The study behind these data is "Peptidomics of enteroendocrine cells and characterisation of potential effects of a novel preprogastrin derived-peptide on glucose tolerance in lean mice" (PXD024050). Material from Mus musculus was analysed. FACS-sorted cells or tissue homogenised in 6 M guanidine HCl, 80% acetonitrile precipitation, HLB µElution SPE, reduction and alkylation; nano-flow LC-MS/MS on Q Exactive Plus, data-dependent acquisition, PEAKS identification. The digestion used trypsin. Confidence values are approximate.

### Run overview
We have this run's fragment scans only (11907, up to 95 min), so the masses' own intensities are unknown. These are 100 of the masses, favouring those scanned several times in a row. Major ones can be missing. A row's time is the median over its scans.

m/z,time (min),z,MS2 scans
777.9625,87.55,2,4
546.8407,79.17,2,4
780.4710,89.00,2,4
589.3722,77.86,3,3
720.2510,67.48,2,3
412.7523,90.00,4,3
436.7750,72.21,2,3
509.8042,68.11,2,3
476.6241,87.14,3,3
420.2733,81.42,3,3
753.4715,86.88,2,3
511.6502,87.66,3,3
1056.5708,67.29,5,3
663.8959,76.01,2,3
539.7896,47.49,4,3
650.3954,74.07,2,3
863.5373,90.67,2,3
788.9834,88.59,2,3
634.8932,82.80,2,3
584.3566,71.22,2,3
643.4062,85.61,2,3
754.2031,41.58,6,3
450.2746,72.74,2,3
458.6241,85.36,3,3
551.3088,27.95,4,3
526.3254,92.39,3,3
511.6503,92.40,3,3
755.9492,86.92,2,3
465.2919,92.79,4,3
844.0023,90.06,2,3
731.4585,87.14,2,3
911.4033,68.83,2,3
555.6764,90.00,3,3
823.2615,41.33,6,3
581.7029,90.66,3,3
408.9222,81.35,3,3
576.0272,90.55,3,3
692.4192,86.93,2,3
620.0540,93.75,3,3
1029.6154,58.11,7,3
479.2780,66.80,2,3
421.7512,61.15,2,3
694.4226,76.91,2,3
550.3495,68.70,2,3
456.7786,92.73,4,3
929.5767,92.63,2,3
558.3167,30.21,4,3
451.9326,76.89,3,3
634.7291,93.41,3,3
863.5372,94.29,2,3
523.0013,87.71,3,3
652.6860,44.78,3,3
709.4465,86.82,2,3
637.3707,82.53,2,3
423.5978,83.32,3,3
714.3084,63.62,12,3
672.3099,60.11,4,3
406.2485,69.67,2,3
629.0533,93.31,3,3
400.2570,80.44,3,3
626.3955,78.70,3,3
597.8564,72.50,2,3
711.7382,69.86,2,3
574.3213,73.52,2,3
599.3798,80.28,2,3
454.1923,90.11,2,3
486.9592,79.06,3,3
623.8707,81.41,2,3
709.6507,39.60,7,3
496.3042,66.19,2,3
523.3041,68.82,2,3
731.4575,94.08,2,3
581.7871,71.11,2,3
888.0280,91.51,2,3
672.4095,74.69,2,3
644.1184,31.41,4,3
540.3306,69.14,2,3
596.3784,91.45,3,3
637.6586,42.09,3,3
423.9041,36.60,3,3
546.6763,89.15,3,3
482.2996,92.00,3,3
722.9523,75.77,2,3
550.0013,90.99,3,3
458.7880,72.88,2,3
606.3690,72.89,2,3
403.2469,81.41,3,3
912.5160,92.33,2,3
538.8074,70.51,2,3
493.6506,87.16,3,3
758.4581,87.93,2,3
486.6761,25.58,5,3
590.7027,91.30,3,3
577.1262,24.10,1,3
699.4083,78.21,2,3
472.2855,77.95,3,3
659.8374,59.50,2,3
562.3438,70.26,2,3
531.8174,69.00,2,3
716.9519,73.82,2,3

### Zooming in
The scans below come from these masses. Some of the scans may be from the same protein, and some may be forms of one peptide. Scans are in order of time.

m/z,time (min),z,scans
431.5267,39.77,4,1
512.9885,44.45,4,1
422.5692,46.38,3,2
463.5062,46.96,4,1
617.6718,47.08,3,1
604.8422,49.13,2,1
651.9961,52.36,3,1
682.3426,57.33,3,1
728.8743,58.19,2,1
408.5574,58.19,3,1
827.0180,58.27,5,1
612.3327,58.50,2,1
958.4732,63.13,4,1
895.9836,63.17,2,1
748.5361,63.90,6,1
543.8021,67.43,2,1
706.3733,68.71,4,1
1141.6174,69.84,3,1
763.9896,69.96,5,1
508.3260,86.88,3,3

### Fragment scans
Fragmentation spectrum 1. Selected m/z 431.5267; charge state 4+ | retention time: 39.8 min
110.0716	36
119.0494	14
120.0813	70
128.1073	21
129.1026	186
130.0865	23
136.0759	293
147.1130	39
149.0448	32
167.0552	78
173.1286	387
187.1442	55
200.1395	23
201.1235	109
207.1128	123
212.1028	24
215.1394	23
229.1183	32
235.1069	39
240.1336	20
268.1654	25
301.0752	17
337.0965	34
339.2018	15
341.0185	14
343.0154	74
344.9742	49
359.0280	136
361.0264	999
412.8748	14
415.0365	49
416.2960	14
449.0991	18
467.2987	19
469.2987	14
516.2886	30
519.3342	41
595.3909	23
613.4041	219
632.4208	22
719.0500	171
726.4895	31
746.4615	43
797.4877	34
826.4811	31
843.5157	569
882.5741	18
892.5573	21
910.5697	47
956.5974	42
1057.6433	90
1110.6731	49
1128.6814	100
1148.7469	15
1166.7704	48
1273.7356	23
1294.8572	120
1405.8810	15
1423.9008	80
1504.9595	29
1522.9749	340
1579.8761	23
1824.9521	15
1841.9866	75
Putative IDs:
  SIVEKIQAKLPGIAKK - 0.90
Protein: Reticulon-3 (Rtn3, Q9ES97)
Marked peaks: 173.1286 = a2, 1522.9749 = y14, 613.4041 = y6, 129.1026 = y1-18, 1294.8572 = y12, 201.1235 = b2, 1423.9008 = y13, 1166.7704 = y11, 147.1130 = y1, 726.4895 = y7, 1504.9595 = y14-18, 268.1654 = LPG internal, 130.0865 = y1-17, 467.2987 = PGIAK internal, 1405.8810 = y13-18, 339.2018 = PGIA internal

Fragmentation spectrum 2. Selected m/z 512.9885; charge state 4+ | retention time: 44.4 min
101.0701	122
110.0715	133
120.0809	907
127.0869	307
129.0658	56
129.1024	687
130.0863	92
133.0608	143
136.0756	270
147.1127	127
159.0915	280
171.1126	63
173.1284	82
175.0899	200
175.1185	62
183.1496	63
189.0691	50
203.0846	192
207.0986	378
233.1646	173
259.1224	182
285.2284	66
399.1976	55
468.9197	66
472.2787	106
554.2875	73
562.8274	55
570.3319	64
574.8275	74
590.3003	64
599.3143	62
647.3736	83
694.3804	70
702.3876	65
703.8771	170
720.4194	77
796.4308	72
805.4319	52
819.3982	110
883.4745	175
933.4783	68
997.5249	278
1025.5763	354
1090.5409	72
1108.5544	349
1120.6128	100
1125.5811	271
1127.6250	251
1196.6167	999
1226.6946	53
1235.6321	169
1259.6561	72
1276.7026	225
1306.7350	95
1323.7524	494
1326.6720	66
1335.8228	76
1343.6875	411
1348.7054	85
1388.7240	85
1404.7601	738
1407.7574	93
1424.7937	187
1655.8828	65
Putative IDs:
  AMDSDWFAQNYMGRKTK - 0.99
Protein: Trifunctional enzyme subunit beta, mitochondrial (Hadhb, Q99JY0)
Marked peaks: 1196.6167 = y10, 120.0809 = immonium F, 129.1024 = y1-18, 1343.6875 = y11, 1108.5544 = y9-17, 159.0915 = immonium W, 997.5249 = y8, 1125.5811 = y9, 136.0756 = immonium Y, 175.0899 = a2, 203.0846 = b2, 883.4745 = y7, 147.1127 = y1, 101.0701 = immonium Q, 130.0863 = y1-17, 720.4194 = y6, 554.2875 = y9-18^2+, 1326.6720 = y11-17, 590.3003 = y10-17^2+, 189.0691 = MG internal

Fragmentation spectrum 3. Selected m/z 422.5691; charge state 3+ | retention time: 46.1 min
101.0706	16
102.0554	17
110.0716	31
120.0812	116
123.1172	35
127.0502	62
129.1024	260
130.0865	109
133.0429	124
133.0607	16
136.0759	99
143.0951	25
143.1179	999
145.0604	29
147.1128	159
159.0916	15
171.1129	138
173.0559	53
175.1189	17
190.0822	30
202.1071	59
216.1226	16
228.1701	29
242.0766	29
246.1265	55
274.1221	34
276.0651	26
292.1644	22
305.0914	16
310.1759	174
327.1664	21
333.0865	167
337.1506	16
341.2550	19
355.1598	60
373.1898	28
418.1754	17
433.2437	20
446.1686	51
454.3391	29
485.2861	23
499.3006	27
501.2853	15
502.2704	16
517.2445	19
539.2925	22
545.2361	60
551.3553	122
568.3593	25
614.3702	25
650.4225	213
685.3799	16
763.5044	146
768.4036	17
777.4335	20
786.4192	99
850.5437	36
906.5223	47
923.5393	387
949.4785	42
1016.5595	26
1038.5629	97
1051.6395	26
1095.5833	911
Putative IDs:
  GLGDC[Carbamidomethyl]LVKIYK - 0.99
Protein: ADP/ATP translocase 2 (Slc25a5, P51881)
Marked peaks: 143.1179 = a2, 1095.5833 = y9, 923.5393 = y7, 129.1024 = y1-18, 650.4225 = y5, 310.1759 = y2, 333.0865 = GDC[Carbamidomethyl] internal, 147.1128 = y1, 763.5044 = y6, 171.1129 = b2, 133.0429 = immonium C(cam), 551.3553 = y4, 130.0865 = y1-17, 136.0759 = immonium Y, 1038.5629 = y8, 246.1265 = C[Carbamidomethyl]L-28 internal, 173.0559 = GD internal, 446.1686 = LGDC[Carbamidomethyl] internal, 274.1221 = C[Carbamidomethyl]L internal, 454.3391 = LVKI internal, 228.1701 = VK internal, 145.0604 = GD-28 internal, 373.1898 = C[Carbamidomethyl]LV internal, 276.0651 = DC[Carbamidomethyl] internal, 292.1644 = y2-18, 539.2925 = y9-18^2+, 341.2550 = LVK internal, 501.2853 = C[Carbamidomethyl]LVK internal

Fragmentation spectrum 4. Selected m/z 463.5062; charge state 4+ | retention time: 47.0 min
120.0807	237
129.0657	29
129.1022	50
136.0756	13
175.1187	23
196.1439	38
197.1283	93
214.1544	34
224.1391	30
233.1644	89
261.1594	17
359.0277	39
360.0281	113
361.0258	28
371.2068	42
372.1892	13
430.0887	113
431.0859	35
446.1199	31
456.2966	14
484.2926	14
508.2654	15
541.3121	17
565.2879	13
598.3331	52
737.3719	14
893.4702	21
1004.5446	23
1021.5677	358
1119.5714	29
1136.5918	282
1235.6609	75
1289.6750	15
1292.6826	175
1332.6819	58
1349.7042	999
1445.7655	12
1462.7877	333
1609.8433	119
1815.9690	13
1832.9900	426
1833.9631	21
Putative IDs:
  QIFLGGVDKRTQFWR - 0.99
Protein: ADP/ATP translocase 2 (Slc25a5, P51881)
Marked peaks: 1349.7042 = y11, 1021.5677 = y7, 1462.7877 = y12, 1136.5918 = y8, 120.0807 = immonium F, 1292.6826 = y10, 1609.8433 = y13, 233.1644 = IF-28 internal, 1235.6609 = y9, 1332.6819 = y11-17, 598.3331 = b6-18, 371.2068 = b3-18, 214.1544 = a2, 224.1391 = b2-18, 1119.5714 = y8-17, 1004.5446 = y7-17, 175.1187 = y1, 893.4702 = y6, 541.3121 = b5-18, 261.1594 = IF internal, 508.2654 = y3, 484.2926 = b4-18, 737.3719 = y5, 372.1892 = b3-17, 1445.7655 = y12-17

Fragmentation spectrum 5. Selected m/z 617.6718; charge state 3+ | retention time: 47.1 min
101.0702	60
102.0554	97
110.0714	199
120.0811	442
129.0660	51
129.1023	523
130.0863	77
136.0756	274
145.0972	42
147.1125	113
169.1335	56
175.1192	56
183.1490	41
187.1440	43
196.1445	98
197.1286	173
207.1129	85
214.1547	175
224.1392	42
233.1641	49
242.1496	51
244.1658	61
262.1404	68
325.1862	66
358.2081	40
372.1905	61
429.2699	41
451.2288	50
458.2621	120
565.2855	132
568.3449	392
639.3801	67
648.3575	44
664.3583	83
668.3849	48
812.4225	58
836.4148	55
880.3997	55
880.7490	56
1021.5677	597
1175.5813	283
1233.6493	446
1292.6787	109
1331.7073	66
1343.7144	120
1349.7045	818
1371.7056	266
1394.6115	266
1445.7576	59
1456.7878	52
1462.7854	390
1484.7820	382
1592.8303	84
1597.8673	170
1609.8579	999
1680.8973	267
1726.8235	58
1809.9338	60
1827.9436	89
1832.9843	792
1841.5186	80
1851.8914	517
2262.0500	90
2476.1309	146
Same neutral mass as scan 4, at another charge and at about the same time. Recurring here: that scan's y1, y7, y10, y11, y12 and y13.
Putative IDs:
  QIFLGGVDKRTQFWR - 0.90
Protein: ADP/ATP translocase 2 (Slc25a5, P51881)
Marked peaks: 1609.8579 = y13, 1349.7045 = y11, 1021.5677 = y7, 120.0811 = immonium F, 1462.7854 = y12, 214.1547 = a2, 1292.6787 = y10, 1592.8303 = y13-17, 372.1905 = b3-17, 101.0702 = a1, 1445.7576 = y12-17, 812.4225 = b8-18, 175.1192 = y1, 242.1496 = b2, 224.1392 = b2-18

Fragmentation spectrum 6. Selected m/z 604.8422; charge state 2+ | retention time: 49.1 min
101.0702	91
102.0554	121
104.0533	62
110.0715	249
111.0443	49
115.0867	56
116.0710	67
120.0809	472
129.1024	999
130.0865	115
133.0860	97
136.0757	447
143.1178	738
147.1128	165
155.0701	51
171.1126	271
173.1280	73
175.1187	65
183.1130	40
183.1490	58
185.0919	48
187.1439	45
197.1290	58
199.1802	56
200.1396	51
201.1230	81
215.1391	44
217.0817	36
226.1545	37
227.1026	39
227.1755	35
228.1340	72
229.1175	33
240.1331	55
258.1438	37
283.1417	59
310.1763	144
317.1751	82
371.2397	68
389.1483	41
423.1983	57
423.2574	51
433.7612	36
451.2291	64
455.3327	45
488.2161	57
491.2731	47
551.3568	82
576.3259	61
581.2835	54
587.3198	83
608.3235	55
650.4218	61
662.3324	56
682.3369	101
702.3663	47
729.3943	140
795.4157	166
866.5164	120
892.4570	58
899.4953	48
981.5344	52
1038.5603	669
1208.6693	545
Against scan 3, the neutral mass is about 57.02 Da lighter. The peaks in common include that scan's b2, y1, y2, y4 and y5. Shifted by that mass: that scan's y7 to 866.5164, y8 to 981.5344, y9 to 1038.5603.
Putative IDs:
  GLGDCLVKIYK - 0.99
Protein: ADP/ATP translocase 2 (Slc25a5, P51881)
Marked peaks: 129.1024 = y1-18, 143.1178 = a2, 1038.5603 = y9, 1208.6693 = precursor, 136.0757 = immonium Y, 171.1126 = b2, 147.1128 = y1, 310.1763 = y2, 866.5164 = y7, 130.0865 = y1-17, 551.3568 = y4, 228.1340 = b3, 576.3259 = y10^2+, 650.4218 = y5, 981.5344 = y8, 200.1396 = a3, 423.2574 = y3, 899.4953 = b9, 491.2731 = y8^2+, 389.1483 = LGDC internal, 433.7612 = y7^2+

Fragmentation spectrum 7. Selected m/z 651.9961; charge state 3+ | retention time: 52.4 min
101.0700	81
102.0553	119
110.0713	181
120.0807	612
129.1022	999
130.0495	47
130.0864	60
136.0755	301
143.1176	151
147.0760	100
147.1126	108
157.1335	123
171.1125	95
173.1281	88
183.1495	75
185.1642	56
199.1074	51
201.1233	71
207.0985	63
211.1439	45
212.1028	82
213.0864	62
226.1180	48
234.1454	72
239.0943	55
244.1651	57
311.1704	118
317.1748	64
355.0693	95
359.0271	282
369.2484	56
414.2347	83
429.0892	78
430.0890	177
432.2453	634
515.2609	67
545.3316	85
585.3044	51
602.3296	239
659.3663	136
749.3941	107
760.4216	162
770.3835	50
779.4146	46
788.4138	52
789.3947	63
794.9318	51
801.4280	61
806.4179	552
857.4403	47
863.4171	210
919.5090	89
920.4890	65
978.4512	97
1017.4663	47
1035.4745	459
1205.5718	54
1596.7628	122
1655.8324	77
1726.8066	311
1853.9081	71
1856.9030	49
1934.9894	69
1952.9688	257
Putative IDs:
  KYPNVFGIGDCTNLPTSK - 0.99
Protein: Sulfide:quinone oxidoreductase, mitochondrial (Sqor, Q9R112)
Marked peaks: 129.1022 = y1-18, 432.2453 = y4, 120.0807 = immonium F, 806.4179 = b7, 1035.4745 = y10, 136.0755 = immonium Y, 602.3296 = b5, 863.4171 = y8, 760.4216 = y7, 143.1176 = GI-28 internal, 659.3663 = y6, 311.1704 = PNV internal, 147.1126 = y1, 749.3941 = b6, 978.4512 = y9, 171.1125 = GI internal, 919.5090 = b8, 545.3316 = y5, 414.2347 = y4-18, 212.1028 = PN internal, 183.1495 = LP-28 internal, 234.1454 = y2, 515.2609 = PNVFG internal, 789.3947 = b7-17, 130.0864 = y1-17, 1205.5718 = y12, 788.4138 = b7-18, 585.3044 = b5-17, 199.1074 = PT internal, 1017.4663 = y10-18, 211.1439 = LP internal

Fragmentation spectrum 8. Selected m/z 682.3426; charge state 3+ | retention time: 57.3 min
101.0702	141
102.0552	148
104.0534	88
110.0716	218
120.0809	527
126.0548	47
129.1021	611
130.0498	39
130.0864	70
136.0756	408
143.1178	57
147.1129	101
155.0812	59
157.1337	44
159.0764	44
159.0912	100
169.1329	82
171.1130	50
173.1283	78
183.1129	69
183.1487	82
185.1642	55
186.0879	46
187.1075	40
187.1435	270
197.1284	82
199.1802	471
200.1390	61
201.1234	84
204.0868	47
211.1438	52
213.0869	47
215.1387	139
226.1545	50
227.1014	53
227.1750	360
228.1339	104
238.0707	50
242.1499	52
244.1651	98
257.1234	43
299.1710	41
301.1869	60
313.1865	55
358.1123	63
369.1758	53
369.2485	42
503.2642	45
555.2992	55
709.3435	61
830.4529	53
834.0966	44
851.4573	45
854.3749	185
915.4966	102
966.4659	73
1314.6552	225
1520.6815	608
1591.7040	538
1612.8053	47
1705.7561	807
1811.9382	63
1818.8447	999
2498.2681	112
Putative IDs:
  ILLNACCPGWVRTDMAGPK - 0.99
Protein: Carbonyl reductase [NADPH] 1 (Cbr1, P48758)
Marked peaks: 1818.8447 = y17, 1705.7561 = y16, 129.1021 = y1-18, 1520.6815 = y14, 1591.7040 = y15, 199.1802 = a2, 227.1750 = b2, 1314.6552 = y12, 228.1339 = LN internal, 147.1129 = y1, 159.0912 = immonium W, 244.1651 = y2, 104.0534 = immonium M, 966.4659 = y18^2+, 130.0864 = y1-17, 709.3435 = y13^2+, 200.1390 = LN-28 internal, 301.1869 = y3, 155.0812 = PG internal, 226.1545 = y2-18, 186.0879 = NA internal, 503.2642 = y5, 299.1710 = LNA internal

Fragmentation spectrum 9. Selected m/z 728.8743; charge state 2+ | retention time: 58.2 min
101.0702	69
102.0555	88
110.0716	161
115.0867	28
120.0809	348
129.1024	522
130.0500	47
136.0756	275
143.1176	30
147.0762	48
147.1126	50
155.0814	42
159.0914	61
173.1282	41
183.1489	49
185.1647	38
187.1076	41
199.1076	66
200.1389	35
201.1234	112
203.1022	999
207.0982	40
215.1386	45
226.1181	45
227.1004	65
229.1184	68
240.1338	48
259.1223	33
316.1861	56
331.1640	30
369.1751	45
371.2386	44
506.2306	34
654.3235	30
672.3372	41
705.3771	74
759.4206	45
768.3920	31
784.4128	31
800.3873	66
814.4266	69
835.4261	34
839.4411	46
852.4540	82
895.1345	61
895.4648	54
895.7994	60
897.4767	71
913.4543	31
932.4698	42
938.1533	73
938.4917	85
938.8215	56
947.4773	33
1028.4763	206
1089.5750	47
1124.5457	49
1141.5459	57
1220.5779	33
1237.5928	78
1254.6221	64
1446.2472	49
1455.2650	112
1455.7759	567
Putative IDs:
  DLEKWQNNLLPS - 0.99
Protein: Small ribosomal subunit protein uS8 (Rps15a, P62245)
Marked peaks: 203.1022 = y2, 1028.4763 = b8, 201.1234 = a2, 102.0555 = immonium E, 101.0702 = immonium Q, 229.1184 = b2, 800.3873 = b6, 159.0914 = immonium W, 1141.5459 = b9, 316.1861 = y3, 1124.5457 = b9-17, 672.3372 = b5, 506.2306 = b8-17^2+, 768.3920 = y7-17, 654.3235 = b5-18

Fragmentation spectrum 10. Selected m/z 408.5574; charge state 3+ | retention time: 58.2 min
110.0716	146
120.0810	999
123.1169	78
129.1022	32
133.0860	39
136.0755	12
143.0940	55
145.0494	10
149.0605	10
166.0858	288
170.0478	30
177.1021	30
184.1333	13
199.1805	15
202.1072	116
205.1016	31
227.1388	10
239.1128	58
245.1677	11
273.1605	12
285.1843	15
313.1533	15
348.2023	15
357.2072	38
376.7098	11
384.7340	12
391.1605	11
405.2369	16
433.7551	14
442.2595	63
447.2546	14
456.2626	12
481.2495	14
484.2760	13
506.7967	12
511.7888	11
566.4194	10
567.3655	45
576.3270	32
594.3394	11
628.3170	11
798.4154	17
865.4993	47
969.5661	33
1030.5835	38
Putative IDs:
  HTGGKILGFFF - 0.99
Protein: Small ribosomal subunit protein uS8 (Rps15a, P62245)
Marked peaks: 120.0810 = immonium F, 166.0858 = y1, 110.0716 = immonium H, 239.1128 = b2, 576.3270 = b6-18, 313.1533 = y2, 481.2495 = b5, 447.2546 = b9-18^2+, 594.3394 = b6

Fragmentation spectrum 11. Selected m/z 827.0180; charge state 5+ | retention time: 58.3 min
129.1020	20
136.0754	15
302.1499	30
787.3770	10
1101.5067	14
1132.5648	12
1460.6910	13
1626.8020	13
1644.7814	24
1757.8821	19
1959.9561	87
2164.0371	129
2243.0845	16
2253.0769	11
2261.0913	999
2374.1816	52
Putative IDs:
  ATKSPEEGAETPVYLALLPPDAEGPHGQFVQDKKVEPW - 0.60
Protein: Carbonyl reductase [NADPH] 1 (Cbr1, P48758), if the peptide is right
Marked peaks: 2261.0913 = y20, 2164.0371 = y19, 2374.1816 = y21, 302.1499 = y2, 1644.7814 = b16, 1757.8821 = b17, 2243.0845 = y20-18, 136.0754 = immonium Y, 1101.5067 = b11, 1626.8020 = b16-18, 1460.6910 = b14, 787.3770 = b15^2+

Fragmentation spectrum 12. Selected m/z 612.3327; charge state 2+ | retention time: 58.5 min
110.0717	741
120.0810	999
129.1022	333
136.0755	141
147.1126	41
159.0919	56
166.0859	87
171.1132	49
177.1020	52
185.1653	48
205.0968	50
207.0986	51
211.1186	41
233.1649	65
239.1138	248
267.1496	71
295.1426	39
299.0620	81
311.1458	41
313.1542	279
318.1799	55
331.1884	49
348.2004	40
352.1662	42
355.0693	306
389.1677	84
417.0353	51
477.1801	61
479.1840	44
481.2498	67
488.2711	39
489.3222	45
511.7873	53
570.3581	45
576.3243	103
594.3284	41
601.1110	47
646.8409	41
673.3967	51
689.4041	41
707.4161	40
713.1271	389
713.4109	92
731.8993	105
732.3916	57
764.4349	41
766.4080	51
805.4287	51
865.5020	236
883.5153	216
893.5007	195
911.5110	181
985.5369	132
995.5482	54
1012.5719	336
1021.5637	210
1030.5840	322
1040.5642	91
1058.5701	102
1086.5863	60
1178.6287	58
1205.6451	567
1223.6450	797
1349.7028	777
Same neutral mass as scan 10, in a different charge state and at about the same time. Recurring here: that scan's b2, b5, b6, y1 and y2.
Putative IDs:
  HTGGKILGFFF - 0.99
Protein: Small ribosomal subunit protein uS8 (Rps15a, P62245)
Marked peaks: 120.0810 = immonium F, 1223.6450 = precursor, 110.0717 = immonium H, 1030.5840 = a10, 313.1542 = y2, 239.1138 = b2, 883.5153 = a9, 893.5007 = b9-18, 911.5110 = b9, 985.5369 = y9, 576.3243 = b6-18, 1058.5701 = b10, 1040.5642 = b10-18, 166.0859 = y1, 481.2498 = b5, 1086.5863 = y10, 318.1799 = LGF internal, 352.1662 = GFF internal, 594.3284 = b6, 764.4349 = b8, 689.4041 = b7-18, 211.1186 = a2, 707.4161 = b7, 295.1426 = y2-18

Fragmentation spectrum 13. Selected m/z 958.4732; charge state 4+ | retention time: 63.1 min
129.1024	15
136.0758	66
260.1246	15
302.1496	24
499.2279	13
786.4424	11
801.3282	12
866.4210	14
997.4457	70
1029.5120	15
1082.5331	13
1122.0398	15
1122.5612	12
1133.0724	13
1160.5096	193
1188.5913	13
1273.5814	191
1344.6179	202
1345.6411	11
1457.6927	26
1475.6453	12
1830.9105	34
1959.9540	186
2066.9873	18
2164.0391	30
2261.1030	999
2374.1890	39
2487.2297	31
Putative IDs:
  SPEEGAETPVYLALLPPDAEGPHGQFVQDKKVEPW - 0.90
Protein: Carbonyl reductase [NADPH] 1 (Cbr1, P48758)
Marked peaks: 2261.1030 = y20, 1344.6179 = b13, 1160.5096 = b11, 1273.5814 = b12, 997.4457 = b10, 136.0758 = immonium Y, 2374.1890 = y21, 2487.2297 = y22, 2164.0391 = y19, 1457.6927 = b14, 302.1496 = y2, 2066.9873 = y18, 1122.0398 = y20-18^2+, 1082.5331 = y19^2+, 801.3282 = b8, 1122.5612 = y20-17^2+, 786.4424 = y6

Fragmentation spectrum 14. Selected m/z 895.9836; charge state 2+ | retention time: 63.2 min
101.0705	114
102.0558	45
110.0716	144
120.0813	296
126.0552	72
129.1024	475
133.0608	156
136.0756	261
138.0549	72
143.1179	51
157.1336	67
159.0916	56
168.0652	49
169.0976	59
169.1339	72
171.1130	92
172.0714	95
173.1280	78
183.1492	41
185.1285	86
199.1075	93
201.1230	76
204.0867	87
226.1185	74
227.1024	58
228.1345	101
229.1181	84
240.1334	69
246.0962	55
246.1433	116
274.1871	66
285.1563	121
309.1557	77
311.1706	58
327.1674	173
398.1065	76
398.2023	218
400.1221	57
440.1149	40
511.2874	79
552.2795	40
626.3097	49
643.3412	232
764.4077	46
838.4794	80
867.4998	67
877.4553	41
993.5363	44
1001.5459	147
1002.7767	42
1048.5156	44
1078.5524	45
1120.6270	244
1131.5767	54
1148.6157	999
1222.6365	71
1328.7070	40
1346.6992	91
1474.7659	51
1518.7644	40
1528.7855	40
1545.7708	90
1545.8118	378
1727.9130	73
Putative IDs:
  GNLANVIRYFPTQALN - 0.99
Protein: ADP/ATP translocase 2 (Slc25a5, P51881) (or a close relative)
Marked peaks: 1148.6157 = b10, 1545.8118 = b14, 120.0813 = immonium F, 136.0756 = immonium Y, 1120.6270 = a10, 643.3412 = y6, 398.2023 = PTQA internal, 327.1674 = PTQ internal, 133.0608 = y1, 1001.5459 = b9, 285.1563 = b3, 246.1433 = y2, 101.0705 = immonium Q, 228.1345 = y2-18, 172.0714 = b2, 199.1075 = PT internal, 171.1130 = PT-28 internal, 1346.6992 = b12, 185.1285 = LA internal, 229.1181 = y2-17, 838.4794 = b8, 511.2874 = PTQAL internal, 309.1557 = PTQ-18 internal, 1222.6365 = y10, 157.1336 = LA-28 internal, 1131.5767 = b10-17, 1474.7659 = b13, 626.3097 = y6-17, 764.4077 = b14-18^2+, 1328.7070 = b12-18, 1528.7855 = b14-17, 552.2795 = b6-17

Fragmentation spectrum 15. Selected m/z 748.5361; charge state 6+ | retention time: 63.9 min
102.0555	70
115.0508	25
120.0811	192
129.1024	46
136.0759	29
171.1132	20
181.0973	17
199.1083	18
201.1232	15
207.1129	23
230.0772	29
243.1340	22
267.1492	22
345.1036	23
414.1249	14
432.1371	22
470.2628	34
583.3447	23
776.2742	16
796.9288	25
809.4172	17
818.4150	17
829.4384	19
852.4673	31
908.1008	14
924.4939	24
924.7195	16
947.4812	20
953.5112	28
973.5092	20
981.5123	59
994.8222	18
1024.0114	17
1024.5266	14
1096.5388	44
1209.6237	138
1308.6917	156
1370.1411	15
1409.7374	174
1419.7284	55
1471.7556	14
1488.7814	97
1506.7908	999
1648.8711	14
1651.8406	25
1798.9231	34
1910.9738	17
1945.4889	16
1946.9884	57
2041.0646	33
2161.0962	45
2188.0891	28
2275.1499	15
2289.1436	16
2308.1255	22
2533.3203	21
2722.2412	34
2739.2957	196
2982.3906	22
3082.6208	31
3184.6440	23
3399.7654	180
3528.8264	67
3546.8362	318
Putative IDs:
  ITFVFETLC[Carbamidomethyl]SADC[Carbamidomethyl]VLYFMVDINRK[Acetyl]STNVVESWGGTKEK - 0.25
  ITFVFETLC[Carbamidomethyl]SADC[Carbamidomethyl]VLYFMVDINRKSTNVVESWGGTK[Acetyl]EK - 0.20
  ITFVFETLC[Carbamidomethyl]SADC[Carbamidomethyl]VLYFMVDINRKSTNVVESWGGTKEK[Acetyl] - 0.10
  [Acetyl]-ITFVFETLC[Carbamidomethyl]SADC[Carbamidomethyl]VLYFMVDINRKSTNVVESWGGTKEK - 0.05
Protein: Endosome/lysosome-associated apoptosis and autophagy regulator family member 2 (Elapor2, Q3UZV7), if the peptide is right
Marked peaks for the first candidate: 120.0811 = immonium F, 102.0555 = immonium E, 981.5123 = y17^2+, 129.1024 = y1-18, 136.0759 = immonium Y, 924.4939 = y16^2+, 2289.1436 = y20, 1471.7556 = y25^2+

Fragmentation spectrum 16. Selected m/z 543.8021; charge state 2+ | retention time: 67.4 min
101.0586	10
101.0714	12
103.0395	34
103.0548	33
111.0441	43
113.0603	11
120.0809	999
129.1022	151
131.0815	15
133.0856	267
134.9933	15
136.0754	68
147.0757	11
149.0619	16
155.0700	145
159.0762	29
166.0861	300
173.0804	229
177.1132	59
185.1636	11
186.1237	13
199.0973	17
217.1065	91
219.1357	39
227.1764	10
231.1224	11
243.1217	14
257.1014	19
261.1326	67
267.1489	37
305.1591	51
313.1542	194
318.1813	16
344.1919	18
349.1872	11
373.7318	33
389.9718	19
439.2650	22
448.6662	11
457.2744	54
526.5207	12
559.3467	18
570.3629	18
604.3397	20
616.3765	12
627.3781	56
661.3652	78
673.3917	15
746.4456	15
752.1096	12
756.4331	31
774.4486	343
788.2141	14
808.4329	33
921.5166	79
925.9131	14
Compared with scan 10, the neutral mass is about 137.06 Da lighter. Recurring here: that scan's y1 and y2. Moved by the same mass: that scan's b5 to 344.1919 (b4 here), b6 to 457.2744 (b5 here).
Putative IDs:
  TGGKILGFFF - 0.99
Protein: Small ribosomal subunit protein uS8 (Rps15a, P62245)
Marked peaks: 120.0809 = immonium F, 774.4486 = b8, 166.0861 = y1, 313.1542 = y2, 921.5166 = b9, 627.3781 = b7, 457.2744 = b5, 756.4331 = b8-18, 159.0762 = b2, 439.2650 = b5-18, 570.3629 = b6, 344.1919 = b4, 318.1813 = LGF internal, 131.0815 = a2, 186.1237 = GK internal, 227.1764 = IL internal

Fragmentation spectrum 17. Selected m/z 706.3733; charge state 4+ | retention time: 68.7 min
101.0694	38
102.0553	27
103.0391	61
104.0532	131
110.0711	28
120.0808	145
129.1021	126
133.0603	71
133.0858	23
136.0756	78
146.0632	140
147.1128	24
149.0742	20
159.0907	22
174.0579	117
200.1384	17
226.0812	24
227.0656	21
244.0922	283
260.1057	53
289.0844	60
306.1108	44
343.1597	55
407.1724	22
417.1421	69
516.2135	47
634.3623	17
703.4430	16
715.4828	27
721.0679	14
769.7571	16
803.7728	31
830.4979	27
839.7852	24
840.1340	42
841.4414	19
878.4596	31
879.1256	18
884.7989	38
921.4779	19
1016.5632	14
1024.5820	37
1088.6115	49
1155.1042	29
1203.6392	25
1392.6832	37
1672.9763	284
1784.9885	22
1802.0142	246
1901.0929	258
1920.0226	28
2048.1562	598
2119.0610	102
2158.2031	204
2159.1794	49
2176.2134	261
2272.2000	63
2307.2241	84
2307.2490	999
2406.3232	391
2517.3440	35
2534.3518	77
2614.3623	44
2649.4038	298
Putative IDs:
  [Acetyl]-MDQVMQFVEPSRQFVKDSIRLVK - 0.99
Protein: Protein transport protein Sec61 subunit gamma (Sec61g, P60060)
Marked peaks: 2307.2490 = y19, 2048.1562 = y17, 2406.3232 = y20, 2649.4038 = y22, 1672.9763 = y14, 244.0922 = DQ internal, 2176.2134 = y18, 1901.0929 = y16, 1802.0142 = y15, 2158.2031 = y18-18, 120.0808 = immonium F, 146.0632 = a1, 104.0532 = immonium M, 129.1021 = y1-18, 174.0579 = b1, 417.1421 = b3, 289.0844 = b2, 343.1597 = DQV internal, 260.1057 = MQ internal, 1088.6115 = y18^2+, 2159.1794 = y18-17, 516.2135 = b4, 101.0694 = immonium Q, 1024.5820 = y17^2+, 2517.3440 = y21-17, 830.4979 = y7, 102.0553 = immonium E, 715.4828 = y6, 147.1128 = y1, 407.1724 = MQF internal, 1784.9885 = y15-17, 634.3623 = y16^3+, 769.7571 = y19^3+

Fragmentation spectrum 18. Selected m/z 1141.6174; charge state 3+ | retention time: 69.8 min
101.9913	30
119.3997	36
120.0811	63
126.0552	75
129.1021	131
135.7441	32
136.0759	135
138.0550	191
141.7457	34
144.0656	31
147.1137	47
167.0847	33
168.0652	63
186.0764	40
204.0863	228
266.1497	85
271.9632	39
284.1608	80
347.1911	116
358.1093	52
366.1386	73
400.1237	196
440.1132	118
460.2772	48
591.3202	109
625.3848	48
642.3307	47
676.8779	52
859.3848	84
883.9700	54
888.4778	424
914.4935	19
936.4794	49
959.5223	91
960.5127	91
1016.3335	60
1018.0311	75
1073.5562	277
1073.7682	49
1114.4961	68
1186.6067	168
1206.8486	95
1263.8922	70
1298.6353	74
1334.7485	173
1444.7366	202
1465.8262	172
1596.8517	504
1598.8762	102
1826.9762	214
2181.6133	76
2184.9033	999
Putative IDs:
  VIGVENLRVVDASIMPSVVSGNLNAPTVMIAEK - 0.90
Protein: Choline dehydrogenase, mitochondrial (Chdh, Q8BJ64)
Marked peaks: 1596.8517 = b15, 888.4778 = y8, 1073.5562 = y10, 1826.9762 = y18, 1444.7366 = y14, 1334.7485 = b13-18, 1465.8262 = b14, 129.1021 = y1-18, 347.1911 = y3, 591.3202 = y5, 959.5223 = y9, 266.1497 = PSV-18 internal, 284.1608 = PSV internal, 676.8779 = b13^2+, 460.2772 = y4, 147.1137 = y1, 642.3307 = y12-17^2+

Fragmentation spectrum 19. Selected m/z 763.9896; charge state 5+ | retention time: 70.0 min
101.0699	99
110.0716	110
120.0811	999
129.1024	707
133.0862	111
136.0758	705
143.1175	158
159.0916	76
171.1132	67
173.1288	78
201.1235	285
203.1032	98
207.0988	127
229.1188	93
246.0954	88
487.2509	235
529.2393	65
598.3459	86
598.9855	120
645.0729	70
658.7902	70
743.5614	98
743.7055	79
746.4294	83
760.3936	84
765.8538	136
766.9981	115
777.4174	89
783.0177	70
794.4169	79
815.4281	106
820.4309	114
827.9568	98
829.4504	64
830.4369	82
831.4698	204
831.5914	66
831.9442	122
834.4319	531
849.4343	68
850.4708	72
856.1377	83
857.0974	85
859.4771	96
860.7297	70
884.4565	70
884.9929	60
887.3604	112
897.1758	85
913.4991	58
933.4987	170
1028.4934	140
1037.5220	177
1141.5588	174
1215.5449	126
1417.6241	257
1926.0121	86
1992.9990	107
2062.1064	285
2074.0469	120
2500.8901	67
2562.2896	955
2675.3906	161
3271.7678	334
Against scan 9, this peptide measures about 2359.18 Da heavier. The peaks in common include scan 9's b2, b8 and b9. Shifted by that mass: that scan's y2 to 2562.2896 (y23 here), y3 to 2675.3906 (y24 here).
Putative IDs:
  DLEKWQNNLLPSRQFGFIVLTTSAGIMDHEEAR - 0.90
Protein: Small ribosomal subunit protein uS8 (Rps15a, P62245)
Marked peaks: 120.0811 = immonium F, 2562.2896 = y23, 201.1235 = a2, 1417.6241 = y13, 1037.5220 = b17^2+, 1141.5588 = b9, 2675.3906 = y24, 1028.4934 = b8, 765.8538 = y14^2+, 1215.5449 = y11, 2074.0469 = b17, 887.3604 = y7, 110.0716 = immonium H, 101.0699 = immonium Q, 229.1188 = b2, 760.3936 = precursor-18^5+, 159.0916 = immonium W, 658.7902 = y12^2+, 529.2393 = y9^2+

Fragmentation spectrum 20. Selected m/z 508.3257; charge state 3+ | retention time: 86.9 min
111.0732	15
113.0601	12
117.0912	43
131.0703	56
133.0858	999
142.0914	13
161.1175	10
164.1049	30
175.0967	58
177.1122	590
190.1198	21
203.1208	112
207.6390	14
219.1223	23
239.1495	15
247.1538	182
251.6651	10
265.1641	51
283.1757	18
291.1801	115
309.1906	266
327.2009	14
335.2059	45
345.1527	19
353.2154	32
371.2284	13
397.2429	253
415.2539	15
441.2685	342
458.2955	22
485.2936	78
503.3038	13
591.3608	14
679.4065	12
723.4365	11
Putative IDs: not identified

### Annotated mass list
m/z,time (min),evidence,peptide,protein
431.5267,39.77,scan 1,SIVEKIQAKLPGIAKK,Rtn3
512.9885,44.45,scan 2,AMDSDWFAQNYMGRKTK,Hadhb
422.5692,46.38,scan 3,GLGDC[Carbamidomethyl]LVKIYK,Slc25a5
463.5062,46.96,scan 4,QIFLGGVDKRTQFWR,Slc25a5
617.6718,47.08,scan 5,QIFLGGVDKRTQFWR,Slc25a5
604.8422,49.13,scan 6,GLGDCLVKIYK,Slc25a5
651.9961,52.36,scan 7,KYPNVFGIGDCTNLPTSK,Sqor
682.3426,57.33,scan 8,ILLNACCPGWVRTDMAGPK,Cbr1
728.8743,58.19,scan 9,DLEKWQNNLLPS,Rps15a
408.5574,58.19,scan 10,HTGGKILGFFF,Rps15a
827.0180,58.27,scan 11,ATKSPEEGAETPVYLALLPPDAEGPHGQFVQDKKVEPW (uncertain),"Cbr1, if the peptide is right"
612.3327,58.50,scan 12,HTGGKILGFFF,Rps15a
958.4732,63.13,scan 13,SPEEGAETPVYLALLPPDAEGPHGQFVQDKKVEPW,Cbr1
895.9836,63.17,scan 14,GNLANVIRYFPTQALN,Slc25a5 (or a close relative)
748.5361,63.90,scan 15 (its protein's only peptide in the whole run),ITFVFETLC[Carbamidomethyl]SADC[Carbamidomethyl]VLYFMVDINRK[Acetyl]STNVVESWGGTKEK (only a guess),"Elapor2, if the peptide is right (rests on one peptide)"
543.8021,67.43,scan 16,TGGKILGFFF,Rps15a
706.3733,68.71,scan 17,[Acetyl]-MDQVMQFVEPSRQFVKDSIRLVK,Sec61g
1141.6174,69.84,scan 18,VIGVENLRVVDASIMPSVVSGNLNAPTVMIAEK,Chdh
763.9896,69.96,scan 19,DLEKWQNNLLPSRQFGFIVLTTSAGIMDHEEAR,Rps15a
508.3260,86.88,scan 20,"probably a PEG-type polymer or detergent, in a series with steps of C2H4O",-

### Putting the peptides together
- Scans 3, 4, 5, 6 and 14: 3 peptides of ADP/ATP translocase 2 (Slc25a5, P51881). These scans cover residues 73-88, 97-111 and 156-166 of its 298 residues. 1 of the peptides could also come from a close relative.
- Scans 8 and 13: 2 peptides of Carbonyl reductase [NADPH] 1 (Cbr1, P48758). These scans cover residues 221-239 and 243-277 of its 277 residues. Scan 11 may belong here too.
- Scans 9, 10, 12, 16 and 19: 4 peptides of Small ribosomal subunit protein uS8 (Rps15a, P62245). These scans cover residues 85-117 and 120-130 of its 130 residues.